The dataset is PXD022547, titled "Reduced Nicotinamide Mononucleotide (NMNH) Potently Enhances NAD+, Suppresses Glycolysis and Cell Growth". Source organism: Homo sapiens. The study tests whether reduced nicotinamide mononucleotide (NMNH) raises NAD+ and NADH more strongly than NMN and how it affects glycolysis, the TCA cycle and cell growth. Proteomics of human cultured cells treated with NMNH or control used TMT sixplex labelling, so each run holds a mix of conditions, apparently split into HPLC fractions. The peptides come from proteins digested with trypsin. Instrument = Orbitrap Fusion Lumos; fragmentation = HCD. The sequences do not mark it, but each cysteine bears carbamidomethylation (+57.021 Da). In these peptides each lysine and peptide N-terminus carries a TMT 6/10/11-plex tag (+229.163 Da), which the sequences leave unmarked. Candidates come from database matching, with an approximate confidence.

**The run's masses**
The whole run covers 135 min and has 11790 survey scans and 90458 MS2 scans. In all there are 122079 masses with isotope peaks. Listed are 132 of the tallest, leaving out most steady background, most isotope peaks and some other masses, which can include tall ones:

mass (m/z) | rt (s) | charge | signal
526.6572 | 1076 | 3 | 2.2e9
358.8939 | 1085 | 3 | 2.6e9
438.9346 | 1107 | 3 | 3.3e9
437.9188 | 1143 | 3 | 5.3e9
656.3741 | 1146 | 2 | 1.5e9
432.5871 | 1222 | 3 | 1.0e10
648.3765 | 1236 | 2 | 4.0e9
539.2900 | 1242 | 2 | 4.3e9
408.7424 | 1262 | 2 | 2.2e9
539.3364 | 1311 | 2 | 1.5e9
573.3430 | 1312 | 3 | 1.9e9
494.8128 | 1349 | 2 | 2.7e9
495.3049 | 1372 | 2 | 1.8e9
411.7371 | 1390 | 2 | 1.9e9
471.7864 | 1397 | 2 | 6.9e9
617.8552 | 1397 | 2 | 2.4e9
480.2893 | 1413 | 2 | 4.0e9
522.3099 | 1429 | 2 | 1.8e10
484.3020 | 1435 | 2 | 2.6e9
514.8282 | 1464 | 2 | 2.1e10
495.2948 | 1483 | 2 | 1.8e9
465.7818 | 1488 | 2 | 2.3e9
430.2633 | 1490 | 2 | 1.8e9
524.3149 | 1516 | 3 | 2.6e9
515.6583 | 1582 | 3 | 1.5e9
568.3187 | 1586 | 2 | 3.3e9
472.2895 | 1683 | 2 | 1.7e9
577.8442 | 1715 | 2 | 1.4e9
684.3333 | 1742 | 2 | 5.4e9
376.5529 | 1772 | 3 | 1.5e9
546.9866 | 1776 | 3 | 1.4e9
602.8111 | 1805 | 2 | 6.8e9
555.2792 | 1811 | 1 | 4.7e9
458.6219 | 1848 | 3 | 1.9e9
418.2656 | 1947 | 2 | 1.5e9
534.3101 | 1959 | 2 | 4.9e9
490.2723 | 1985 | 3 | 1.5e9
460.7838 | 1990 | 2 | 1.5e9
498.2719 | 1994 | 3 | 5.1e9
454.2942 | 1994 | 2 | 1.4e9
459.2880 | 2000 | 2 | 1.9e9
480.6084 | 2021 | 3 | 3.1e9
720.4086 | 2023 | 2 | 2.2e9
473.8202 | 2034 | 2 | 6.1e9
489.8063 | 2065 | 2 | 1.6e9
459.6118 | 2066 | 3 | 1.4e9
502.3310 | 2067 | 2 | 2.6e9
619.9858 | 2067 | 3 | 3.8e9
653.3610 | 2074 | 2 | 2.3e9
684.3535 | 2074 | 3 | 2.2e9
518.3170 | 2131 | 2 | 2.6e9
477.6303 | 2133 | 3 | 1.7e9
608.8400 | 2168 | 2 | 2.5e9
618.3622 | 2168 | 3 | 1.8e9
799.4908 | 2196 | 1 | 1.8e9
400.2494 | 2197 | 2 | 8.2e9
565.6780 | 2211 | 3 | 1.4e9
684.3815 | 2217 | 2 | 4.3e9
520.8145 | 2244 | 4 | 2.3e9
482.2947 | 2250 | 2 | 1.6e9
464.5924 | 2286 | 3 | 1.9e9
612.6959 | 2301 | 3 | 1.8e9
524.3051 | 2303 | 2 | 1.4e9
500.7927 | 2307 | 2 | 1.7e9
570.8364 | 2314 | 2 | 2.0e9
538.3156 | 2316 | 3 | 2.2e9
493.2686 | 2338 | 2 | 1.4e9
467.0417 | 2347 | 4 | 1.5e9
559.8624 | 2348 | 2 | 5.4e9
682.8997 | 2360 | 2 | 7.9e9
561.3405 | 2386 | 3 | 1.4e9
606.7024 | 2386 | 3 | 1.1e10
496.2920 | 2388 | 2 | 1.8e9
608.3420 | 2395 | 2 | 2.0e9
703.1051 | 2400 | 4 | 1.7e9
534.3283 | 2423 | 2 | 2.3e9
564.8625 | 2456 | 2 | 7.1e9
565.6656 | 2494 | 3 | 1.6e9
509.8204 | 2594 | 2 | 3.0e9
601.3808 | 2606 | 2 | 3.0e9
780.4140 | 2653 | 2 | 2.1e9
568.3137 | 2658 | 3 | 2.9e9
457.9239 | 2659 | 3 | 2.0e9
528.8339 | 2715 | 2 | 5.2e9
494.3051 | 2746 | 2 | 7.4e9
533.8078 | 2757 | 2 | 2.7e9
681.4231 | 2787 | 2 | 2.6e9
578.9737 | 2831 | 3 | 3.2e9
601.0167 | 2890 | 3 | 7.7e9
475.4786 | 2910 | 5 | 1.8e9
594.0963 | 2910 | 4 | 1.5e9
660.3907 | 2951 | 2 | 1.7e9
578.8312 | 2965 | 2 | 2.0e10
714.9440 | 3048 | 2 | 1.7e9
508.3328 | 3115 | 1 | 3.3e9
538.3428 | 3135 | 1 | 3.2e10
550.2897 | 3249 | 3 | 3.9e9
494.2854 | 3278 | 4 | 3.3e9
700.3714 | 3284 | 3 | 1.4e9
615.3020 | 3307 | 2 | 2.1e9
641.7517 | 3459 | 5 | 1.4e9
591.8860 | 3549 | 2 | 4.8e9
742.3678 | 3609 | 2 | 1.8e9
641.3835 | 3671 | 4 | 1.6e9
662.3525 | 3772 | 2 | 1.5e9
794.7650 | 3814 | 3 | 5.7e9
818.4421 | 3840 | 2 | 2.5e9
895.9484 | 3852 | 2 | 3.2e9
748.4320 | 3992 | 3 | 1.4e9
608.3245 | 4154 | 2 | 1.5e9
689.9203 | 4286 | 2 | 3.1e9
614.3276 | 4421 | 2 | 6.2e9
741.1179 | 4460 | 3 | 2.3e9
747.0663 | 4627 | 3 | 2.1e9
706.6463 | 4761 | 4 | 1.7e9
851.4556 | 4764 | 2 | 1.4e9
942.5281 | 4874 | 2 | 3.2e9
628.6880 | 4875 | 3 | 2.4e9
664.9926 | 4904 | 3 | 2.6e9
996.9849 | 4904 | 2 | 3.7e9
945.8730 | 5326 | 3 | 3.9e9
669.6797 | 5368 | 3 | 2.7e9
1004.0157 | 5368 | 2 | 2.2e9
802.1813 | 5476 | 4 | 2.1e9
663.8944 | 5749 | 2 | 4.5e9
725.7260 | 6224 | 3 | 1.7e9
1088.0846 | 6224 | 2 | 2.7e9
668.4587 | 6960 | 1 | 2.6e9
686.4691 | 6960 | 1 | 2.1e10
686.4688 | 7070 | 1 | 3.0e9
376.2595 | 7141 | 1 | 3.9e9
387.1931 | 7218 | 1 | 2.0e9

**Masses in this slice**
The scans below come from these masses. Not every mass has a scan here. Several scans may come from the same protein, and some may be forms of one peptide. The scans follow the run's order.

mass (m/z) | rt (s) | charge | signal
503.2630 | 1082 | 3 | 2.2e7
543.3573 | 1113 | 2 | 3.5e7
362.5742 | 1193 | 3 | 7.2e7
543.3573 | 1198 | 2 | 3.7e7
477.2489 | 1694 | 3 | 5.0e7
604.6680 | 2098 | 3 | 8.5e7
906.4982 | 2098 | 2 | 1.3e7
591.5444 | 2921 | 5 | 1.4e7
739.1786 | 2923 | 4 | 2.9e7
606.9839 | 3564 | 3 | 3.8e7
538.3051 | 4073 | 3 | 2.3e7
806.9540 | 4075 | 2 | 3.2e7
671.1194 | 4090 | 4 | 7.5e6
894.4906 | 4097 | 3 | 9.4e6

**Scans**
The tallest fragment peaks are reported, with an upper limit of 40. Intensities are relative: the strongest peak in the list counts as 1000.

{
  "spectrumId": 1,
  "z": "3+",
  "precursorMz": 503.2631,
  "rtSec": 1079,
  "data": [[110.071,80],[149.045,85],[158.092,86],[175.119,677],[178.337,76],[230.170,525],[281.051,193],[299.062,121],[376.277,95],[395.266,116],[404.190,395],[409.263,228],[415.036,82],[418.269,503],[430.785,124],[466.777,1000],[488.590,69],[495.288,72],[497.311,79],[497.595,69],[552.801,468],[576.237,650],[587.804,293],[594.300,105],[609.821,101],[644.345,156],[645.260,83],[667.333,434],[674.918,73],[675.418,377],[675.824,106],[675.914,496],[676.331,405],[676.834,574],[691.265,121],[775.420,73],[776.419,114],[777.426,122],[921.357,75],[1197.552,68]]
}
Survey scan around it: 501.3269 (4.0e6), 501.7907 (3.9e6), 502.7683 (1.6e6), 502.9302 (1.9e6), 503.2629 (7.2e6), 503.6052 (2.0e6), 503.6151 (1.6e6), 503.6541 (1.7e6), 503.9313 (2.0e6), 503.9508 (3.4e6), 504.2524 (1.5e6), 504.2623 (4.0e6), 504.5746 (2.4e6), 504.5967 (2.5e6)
Interpreted peaks:
| m/z | ion |
|---|---|
| 175.119 | y1 +R |
| 404.190 | y3 +ND |
| 576.237 | y5 +GD |
| 691.265 | y6 +N(+0.98) |
| 921.357 | y8 +TE |
| 409.263 | b3(2+) +KTE |
| 466.777 | b4(2+) +N(+0.98) |
| 495.288 | b5(2+) +G |
| 552.801 | b6(2+) +D |
| 609.821 | b7(2+) +N |
| 667.333 | b8(2+) +D |
| 158.092 | y1-NH3 |
| 230.170 | intact tag |
Possible identities:
  KTEN(+0.98)GDNDR [confident]
Protein: Ashwin (C2orf49, Q9BVC5)

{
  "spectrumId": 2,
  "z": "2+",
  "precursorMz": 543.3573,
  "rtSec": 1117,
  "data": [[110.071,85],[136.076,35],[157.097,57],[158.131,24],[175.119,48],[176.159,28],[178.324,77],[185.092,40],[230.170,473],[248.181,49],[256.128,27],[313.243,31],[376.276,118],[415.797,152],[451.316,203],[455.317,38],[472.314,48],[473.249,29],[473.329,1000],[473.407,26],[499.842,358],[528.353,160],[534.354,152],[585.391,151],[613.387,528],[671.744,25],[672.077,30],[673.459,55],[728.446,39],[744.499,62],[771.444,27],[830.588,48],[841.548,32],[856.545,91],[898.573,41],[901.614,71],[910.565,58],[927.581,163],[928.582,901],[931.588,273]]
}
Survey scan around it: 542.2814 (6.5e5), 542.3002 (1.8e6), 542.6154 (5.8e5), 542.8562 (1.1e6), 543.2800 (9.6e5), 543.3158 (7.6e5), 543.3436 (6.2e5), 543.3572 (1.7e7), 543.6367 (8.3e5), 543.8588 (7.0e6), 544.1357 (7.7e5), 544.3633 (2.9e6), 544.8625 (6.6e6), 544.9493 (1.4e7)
Interpreted peaks:
| m/z | ion |
|---|---|
| 376.276 | y1 +K |
| 473.329 | y2 +P |
| 613.387 | b5 |
| 455.317 | y2-H2O |
| 585.391 | a5 |
| 534.354 | precursor-H2O(2+) |
| 230.170 | intact tag |
Possible identities:
  VGGLGPK [leaning]
Protein: Gamma-tubulin complex component 6 (TUBGCP6, Q96RT7), if the peptide is right

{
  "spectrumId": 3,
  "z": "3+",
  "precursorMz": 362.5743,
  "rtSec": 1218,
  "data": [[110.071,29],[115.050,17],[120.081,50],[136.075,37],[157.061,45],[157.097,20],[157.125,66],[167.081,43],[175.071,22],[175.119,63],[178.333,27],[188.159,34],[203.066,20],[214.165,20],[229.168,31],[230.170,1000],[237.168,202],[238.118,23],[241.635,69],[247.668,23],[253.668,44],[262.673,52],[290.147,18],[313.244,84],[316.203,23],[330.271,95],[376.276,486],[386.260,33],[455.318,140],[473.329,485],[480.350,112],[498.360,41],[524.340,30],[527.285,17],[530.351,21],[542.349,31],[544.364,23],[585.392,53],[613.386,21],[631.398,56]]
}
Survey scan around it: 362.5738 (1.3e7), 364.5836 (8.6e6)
Interpreted peaks:
| m/z | ion |
|---|---|
| 376.276 | y1 +K |
| 473.329 | y2 +P |
| 237.168 | y2(2+) |
| 530.351 | y3 +G |
| 386.260 | b2 +VG |
| 613.386 | b5 +GLG |
| 455.318 | y2-H2O |
| 585.392 | a5 |
| 230.170 | intact tag |
Possible identities:
  VGGLGPK [fairly confident]
Protein: Gamma-tubulin complex component 6 (TUBGCP6, Q96RT7)

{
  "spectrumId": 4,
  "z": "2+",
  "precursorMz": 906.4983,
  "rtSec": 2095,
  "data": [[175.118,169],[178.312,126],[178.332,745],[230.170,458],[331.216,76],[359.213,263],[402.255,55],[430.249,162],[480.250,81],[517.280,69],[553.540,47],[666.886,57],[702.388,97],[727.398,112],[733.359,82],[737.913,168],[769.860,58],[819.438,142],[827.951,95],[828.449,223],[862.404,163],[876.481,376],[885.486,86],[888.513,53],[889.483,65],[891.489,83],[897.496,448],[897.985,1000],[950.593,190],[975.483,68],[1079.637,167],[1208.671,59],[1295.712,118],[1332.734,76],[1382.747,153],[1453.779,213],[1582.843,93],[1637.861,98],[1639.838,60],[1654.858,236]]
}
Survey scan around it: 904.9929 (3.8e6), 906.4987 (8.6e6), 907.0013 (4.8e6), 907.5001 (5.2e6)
Interpreted peaks:
| m/z | ion |
|---|---|
| 175.118 | y1 +R |
| 480.250 | y4 +AAY |
| 950.593 | y6 +LK |
| 1079.637 | y7 +E |
| 1208.671 | y8 +E |
| 1295.712 | y9 +S |
| 1382.747 | y10 +S |
| 1453.779 | y11 +A |
| 727.398 | y11(2+) |
| 359.213 | b1 +E |
| 430.249 | b2 +A |
| 517.280 | b3 +S |
| 733.359 | b5 +SE |
| 862.404 | b6 +E |
| 975.483 | b7 +L |
| 1332.734 | b8 +K |
| 666.886 | b8(2+) |
| 702.388 | b9(2+) +A |
| 737.913 | b10(2+) +A |
| 1637.861 | b11 +Y |
| 819.438 | b11(2+) |
| 331.216 | a1 |
| 402.255 | a2 |
| 897.496 | precursor-H2O(2+) |
| 897.985 | precursor-NH3(2+) |
| 230.170 | intact tag |
Possible identities:
  EASSEELKAAYR [confident]
Protein: DnaJ homolog subfamily C member 11 (DNAJC11, Q9NVH1)

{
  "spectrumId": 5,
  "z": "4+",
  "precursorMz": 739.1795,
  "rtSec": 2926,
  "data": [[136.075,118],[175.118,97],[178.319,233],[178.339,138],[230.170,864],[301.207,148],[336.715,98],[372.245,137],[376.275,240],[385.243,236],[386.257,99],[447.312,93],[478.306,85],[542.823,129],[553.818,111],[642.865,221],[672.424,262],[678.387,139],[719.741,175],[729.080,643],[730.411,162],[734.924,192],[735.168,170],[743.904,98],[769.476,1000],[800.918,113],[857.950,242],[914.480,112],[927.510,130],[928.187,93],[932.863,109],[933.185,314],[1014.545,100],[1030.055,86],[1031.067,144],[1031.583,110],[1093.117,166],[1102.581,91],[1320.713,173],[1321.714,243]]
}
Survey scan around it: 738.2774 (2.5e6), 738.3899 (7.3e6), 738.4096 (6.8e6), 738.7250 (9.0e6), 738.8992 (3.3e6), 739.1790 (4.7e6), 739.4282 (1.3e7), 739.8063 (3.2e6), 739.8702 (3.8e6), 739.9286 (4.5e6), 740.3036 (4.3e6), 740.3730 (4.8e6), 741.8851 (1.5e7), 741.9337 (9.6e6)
Interpreted peaks:
| m/z | ion |
|---|---|
| 376.275 | y1 +K |
| 447.312 | y2 +A |
| 672.424 | y4 +PQ |
| 336.715 | y4(2+) |
| 769.476 | y5 +P |
| 385.243 | y5(2+) |
| 301.207 | b1 +A |
| 372.245 | b2 +A |
| 478.306 | b5(2+) +PKE |
| 542.823 | b6(2+) +E |
| 642.865 | b8(2+) +AE |
| 678.387 | b9(2+) +A |
| 743.904 | b10(2+) +M |
| 800.918 | b11(2+) +N |
| 857.950 | b12(2+) +N |
| 914.480 | b13(2+) +L |
| 1093.117 | b14(2+) +K |
| 729.080 | b14(3+) |
| 734.924 | precursor-NH3(4+) |
| 230.170 | intact tag |
Possible identities:
  AAPKEEAEAMNNLKPPQAK [confident]
Protein: Ashwin (C2orf49, Q9BVC5)

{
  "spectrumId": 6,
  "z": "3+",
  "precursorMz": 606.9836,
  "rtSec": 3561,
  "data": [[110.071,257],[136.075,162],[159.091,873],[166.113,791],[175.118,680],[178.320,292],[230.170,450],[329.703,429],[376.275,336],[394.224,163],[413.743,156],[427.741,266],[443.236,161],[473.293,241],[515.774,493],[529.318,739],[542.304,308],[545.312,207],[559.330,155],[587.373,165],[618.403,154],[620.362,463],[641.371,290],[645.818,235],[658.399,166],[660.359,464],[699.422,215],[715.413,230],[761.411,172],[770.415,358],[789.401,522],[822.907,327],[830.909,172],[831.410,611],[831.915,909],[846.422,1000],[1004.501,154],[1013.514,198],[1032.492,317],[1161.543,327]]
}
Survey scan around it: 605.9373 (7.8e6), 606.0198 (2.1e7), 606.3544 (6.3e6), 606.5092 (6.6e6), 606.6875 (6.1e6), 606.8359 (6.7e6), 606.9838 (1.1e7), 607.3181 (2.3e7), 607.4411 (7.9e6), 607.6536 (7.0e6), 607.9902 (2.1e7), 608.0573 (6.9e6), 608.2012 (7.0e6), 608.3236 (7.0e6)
Interpreted peaks:
| m/z | ion |
|---|---|
| 175.118 | y1 +R |
| 166.113 | y2(2+) +R |
| 559.330 | y4 +VE |
| 658.399 | y5 +V |
| 329.703 | y5(2+) |
| 394.224 | y6(2+) +E |
| 515.774 | y8(2+) +GW |
| 645.818 | y10(2+) +ME |
| 529.318 | b3 +GLE |
| 660.359 | b4 +M |
| 789.401 | b5 +E |
| 846.422 | b6 +G |
| 1032.492 | b7 +W |
| 1161.543 | b8 +E |
| 443.236 | y3-NH3 |
| 542.304 | y4-NH3 |
| 641.371 | y5-NH3 |
| 770.415 | y6-NH3 |
| 1013.514 | y8-NH3 |
| 1004.501 | a7 |
| 159.091 | W immonium |
| 230.170 | intact tag |
Possible identities:
  GLEMEGWEVVERR [confident]
Protein: DnaJ homolog subfamily C member 11 (DNAJC11, Q9NVH1)

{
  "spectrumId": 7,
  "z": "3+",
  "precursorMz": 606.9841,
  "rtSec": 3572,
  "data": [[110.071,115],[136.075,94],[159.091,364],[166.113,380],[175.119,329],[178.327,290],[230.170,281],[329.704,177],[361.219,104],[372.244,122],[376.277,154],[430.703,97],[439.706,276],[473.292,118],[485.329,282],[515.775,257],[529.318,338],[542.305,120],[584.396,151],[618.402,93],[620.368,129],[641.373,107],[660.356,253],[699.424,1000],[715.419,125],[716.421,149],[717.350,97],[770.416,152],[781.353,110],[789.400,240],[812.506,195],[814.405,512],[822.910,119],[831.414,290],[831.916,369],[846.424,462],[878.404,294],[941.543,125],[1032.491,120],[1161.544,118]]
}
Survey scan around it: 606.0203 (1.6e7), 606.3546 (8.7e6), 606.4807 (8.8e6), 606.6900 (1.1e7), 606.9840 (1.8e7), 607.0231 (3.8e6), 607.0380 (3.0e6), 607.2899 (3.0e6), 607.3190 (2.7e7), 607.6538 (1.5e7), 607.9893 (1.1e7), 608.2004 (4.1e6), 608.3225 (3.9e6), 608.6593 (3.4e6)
The same precursor as scan 6 and at about the same time. Recurring here: scan 6's b5, b6, b7, b8, y1, y2(2+), y5(2+) and y8(2+).
Interpreted peaks:
| m/z | ion |
|---|---|
| 175.119 | y1 +R |
| 166.113 | y2(2+) +R |
| 329.704 | y5(2+) +VVE |
| 515.775 | y8(2+) +GWE |
| 529.318 | b3 +GLE |
| 660.356 | b4 +M |
| 789.400 | b5 +E |
| 846.424 | b6 +G |
| 1032.491 | b7 +W |
| 1161.544 | b8 +E |
| 822.910 | b12(2+) |
| 542.305 | y4-NH3 |
| 641.373 | y5-NH3 |
| 770.416 | y6-NH3 |
| 814.405 | b12-NH3(2+) |
| 159.091 | W immonium |
| 230.170 | intact tag |
Possible identities:
  GLEMEGWEVVERR [confident]
Protein: DnaJ homolog subfamily C member 11 (DNAJC11, Q9NVH1)
Apparently also in the isolation window: AALVDLEPGTM(+15.99)DSVR [z=3] - y3 361.219, b2 372.244, b3 485.329, b4 584.396, b5 699.424, y7 781.353, b6 812.506, y8 878.404, b7 941.543

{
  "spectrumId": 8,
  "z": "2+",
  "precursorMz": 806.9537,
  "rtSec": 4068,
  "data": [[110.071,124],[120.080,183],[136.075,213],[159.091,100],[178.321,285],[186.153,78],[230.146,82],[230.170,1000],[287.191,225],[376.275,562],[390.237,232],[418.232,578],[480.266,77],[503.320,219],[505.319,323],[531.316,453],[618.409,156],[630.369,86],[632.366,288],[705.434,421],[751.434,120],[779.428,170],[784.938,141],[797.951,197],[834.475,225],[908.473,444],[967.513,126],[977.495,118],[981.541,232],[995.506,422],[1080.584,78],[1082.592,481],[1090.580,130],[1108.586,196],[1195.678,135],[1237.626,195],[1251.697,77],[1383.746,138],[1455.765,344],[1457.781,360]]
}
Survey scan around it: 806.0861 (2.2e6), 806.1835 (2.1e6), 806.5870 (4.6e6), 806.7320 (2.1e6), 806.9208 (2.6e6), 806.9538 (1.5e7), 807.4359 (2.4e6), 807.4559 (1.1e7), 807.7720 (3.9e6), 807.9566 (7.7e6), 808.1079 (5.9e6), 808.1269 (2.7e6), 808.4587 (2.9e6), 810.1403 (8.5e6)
Interpreted peaks:
| m/z | ion |
|---|---|
| 376.275 | y1 +K |
| 505.319 | y2 +E |
| 705.434 | y4 +SI |
| 834.475 | y5 +E |
| 981.541 | y6 +F |
| 1082.592 | y7 +T |
| 1195.678 | y8 +I |
| 287.191 | b1 +G |
| 418.232 | b2 +M |
| 531.316 | b3 +I |
| 632.366 | b4 +T |
| 779.428 | b5 +F |
| 908.473 | b6 +E |
| 995.506 | b7 +S |
| 1108.586 | b8 +I |
| 1237.626 | b9 +E |
| 977.495 | b7-H2O |
| 1090.580 | b8-H2O |
| 390.237 | a2 |
| 503.320 | a3 |
| 751.434 | a5 |
| 967.513 | a7 |
| 797.951 | precursor-H2O(2+) |
| 120.080 | F immonium |
| 230.170 | intact tag |
Possible identities:
  GMITFESIEK [confident]
Protein: Plasminogen receptor (KT) (PLGRKT, Q9HBL7)

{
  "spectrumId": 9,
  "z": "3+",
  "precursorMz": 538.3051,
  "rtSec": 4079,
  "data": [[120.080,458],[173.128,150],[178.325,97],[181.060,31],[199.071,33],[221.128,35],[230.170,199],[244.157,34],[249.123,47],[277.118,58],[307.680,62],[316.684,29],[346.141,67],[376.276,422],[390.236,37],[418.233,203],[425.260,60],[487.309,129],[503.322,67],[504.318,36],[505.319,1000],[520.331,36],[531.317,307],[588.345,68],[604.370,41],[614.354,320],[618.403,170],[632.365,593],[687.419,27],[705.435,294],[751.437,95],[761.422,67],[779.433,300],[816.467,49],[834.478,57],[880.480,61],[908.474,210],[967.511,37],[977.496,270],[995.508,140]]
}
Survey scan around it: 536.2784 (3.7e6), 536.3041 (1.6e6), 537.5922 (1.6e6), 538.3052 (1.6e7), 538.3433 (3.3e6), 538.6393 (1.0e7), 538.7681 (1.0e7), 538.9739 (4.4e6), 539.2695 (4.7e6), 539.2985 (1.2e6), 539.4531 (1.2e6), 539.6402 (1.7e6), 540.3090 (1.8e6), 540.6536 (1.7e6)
The same neutral mass as scan 8, at another charge and at about the same time. Shared peaks include that scan's b4, b5, b6, b7, y1, y2, y4 and y5.
Interpreted peaks:
| m/z | ion |
|---|---|
| 376.276 | y1 +K |
| 505.319 | y2 +E |
| 618.403 | y3 +I |
| 705.435 | y4 +S |
| 834.478 | y5 +E |
| 418.233 | b2 +GM |
| 531.317 | b3 +I |
| 632.365 | b4 +T |
| 779.433 | b5 +F |
| 908.474 | b6 +E |
| 995.508 | b7 +S |
| 487.309 | y2-H2O |
| 244.157 | y2-H2O(2+) |
| 687.419 | y4-H2O |
| 816.467 | y5-H2O |
| 614.354 | b4-H2O |
| 761.422 | b5-H2O |
| 977.496 | b7-H2O |
| 390.236 | a2 |
| 503.322 | a3 |
| 604.370 | a4 |
| 751.437 | a5 |
| 880.480 | a6 |
| 967.511 | a7 |
| 221.128 | int TF-CO |
| 249.123 | int TF |
| 277.118 | int FE |
| 120.080 | F immonium |
| 230.170 | intact tag |
Possible identities:
  GMITFESIEK [confident]
Protein: Plasminogen receptor (KT) (PLGRKT, Q9HBL7)

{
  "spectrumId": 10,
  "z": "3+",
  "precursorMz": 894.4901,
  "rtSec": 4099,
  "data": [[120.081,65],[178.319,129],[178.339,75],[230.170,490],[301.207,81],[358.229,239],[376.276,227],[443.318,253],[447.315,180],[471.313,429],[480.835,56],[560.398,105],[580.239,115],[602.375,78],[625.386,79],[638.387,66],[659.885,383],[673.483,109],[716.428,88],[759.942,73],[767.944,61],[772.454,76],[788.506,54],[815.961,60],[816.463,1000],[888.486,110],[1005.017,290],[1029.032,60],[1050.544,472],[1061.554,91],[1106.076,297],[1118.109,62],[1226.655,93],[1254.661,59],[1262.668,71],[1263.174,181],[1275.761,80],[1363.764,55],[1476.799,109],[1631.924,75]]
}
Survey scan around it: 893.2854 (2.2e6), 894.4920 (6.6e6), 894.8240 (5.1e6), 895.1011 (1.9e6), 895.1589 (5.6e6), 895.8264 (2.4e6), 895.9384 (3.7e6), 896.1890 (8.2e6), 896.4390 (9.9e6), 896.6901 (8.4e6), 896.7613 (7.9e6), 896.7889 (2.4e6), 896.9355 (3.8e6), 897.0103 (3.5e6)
Interpreted peaks:
| m/z | ion |
|---|---|
| 376.276 | y1 +K |
| 480.835 | y4(2+) +KNL |
| 1275.761 | y7 +GEE |
| 638.387 | y7(2+) |
| 767.944 | y9(2+) +CV |
| 1631.924 | y10 +P |
| 816.463 | y10(2+) |
| 1029.032 | y13(2+) +FYD |
| 1106.076 | y15(2+) +PG |
| 301.207 | b1 +A |
| 358.229 | b2 +G |
| 471.313 | b3 +L |
| 625.386 | b5 +PG |
| 772.454 | b6 +F |
| 1050.544 | b8 +YD |
| 443.318 | a3 |
| 888.486 | precursor-H2O(3+) |
| 580.239 | int PGFYD |
| 120.081 | F immonium |
| 230.170 | intact tag |
Possible identities:
  AGLPGFYDPCVGEEKNLK [confident]
Protein: DnaJ homolog subfamily C member 11 (DNAJC11, Q9NVH1)

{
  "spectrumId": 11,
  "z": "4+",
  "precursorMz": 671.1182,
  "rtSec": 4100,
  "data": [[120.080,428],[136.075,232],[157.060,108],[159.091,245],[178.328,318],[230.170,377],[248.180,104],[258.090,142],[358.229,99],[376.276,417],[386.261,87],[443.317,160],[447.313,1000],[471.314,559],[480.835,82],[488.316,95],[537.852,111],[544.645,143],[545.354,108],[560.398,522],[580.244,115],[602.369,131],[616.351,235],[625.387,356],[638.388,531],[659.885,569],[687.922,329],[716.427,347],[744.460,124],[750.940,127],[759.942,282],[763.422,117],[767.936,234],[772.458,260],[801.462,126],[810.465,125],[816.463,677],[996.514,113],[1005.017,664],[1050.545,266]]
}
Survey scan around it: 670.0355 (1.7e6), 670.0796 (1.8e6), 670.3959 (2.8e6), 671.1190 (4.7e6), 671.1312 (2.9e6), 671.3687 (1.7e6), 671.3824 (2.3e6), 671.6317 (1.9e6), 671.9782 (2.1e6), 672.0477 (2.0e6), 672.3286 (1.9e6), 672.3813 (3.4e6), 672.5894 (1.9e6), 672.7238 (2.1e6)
Same neutral mass as scan 10, at another charge and at about the same time. Recurring here: that scan's b5, b6, b8, y1, y4(2+), y7(2+), y9(2+) and y10(2+).
Interpreted peaks:
| m/z | ion |
|---|---|
| 376.276 | y1 +K |
| 480.835 | y4(2+) +KNL |
| 545.354 | y5(2+) +E |
| 638.388 | y7(2+) +GE |
| 687.922 | y8(2+) +V |
| 767.936 | y9(2+) +C |
| 816.463 | y10(2+) +P |
| 544.645 | y10(3+) |
| 358.229 | b2 +AG |
| 471.314 | b3 +L |
| 625.387 | b5 +PG |
| 772.458 | b6 +F |
| 1050.545 | b8 +YD |
| 443.317 | a3 |
| 744.460 | a6 |
| 258.090 | int PC |
| 580.244 | int PGFYD |
| 616.351 | int EEK |
| 120.080 | F immonium |
| 136.075 | Y immonium |
| 230.170 | intact tag |
Possible identities:
  AGLPGFYDPCVGEEKNLK [confident]
Protein: DnaJ homolog subfamily C member 11 (DNAJC11, Q9NVH1)

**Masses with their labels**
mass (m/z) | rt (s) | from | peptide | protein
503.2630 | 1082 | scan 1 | KTEN(+0.98)GDNDR | C2orf49
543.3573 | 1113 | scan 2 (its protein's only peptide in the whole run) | VGGLGPK (uncertain) | TUBGCP6, if the peptide is right (rests on one peptide)
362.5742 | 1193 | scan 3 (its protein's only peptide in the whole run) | VGGLGPK | TUBGCP6 (rests on one peptide)
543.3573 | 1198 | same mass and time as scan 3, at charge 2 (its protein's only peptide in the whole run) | VGGLGPK | TUBGCP6 (rests on one peptide)
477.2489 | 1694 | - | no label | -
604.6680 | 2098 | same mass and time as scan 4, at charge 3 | EASSEELKAAYR | DNAJC11
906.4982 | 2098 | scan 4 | EASSEELKAAYR | DNAJC11
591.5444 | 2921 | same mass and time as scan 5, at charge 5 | AAPKEEAEAMNNLKPPQAK | C2orf49
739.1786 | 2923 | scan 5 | AAPKEEAEAMNNLKPPQAK | C2orf49
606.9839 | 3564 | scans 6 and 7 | GLEMEGWEVVERR | DNAJC11
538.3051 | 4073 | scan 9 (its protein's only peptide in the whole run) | GMITFESIEK | PLGRKT (rests on one peptide)
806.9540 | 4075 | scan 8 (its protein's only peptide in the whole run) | GMITFESIEK | PLGRKT (rests on one peptide)
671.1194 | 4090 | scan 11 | AGLPGFYDPCVGEEKNLK | DNAJC11
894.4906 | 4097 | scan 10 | AGLPGFYDPCVGEEKNLK | DNAJC11

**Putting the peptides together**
- Scans 1 and 5: 2 peptides of Ashwin (C2orf49, Q9BVC5). These scans cover residues 117-125 and 205-223 of its 232 residues.
- Scans 4, 6, 7, 10 and 11: 3 peptides of DnaJ homolog subfamily C member 11 (DNAJC11, Q9NVH1). These scans cover residues 24-35, 85-97 and 509-526 of its 559 residues.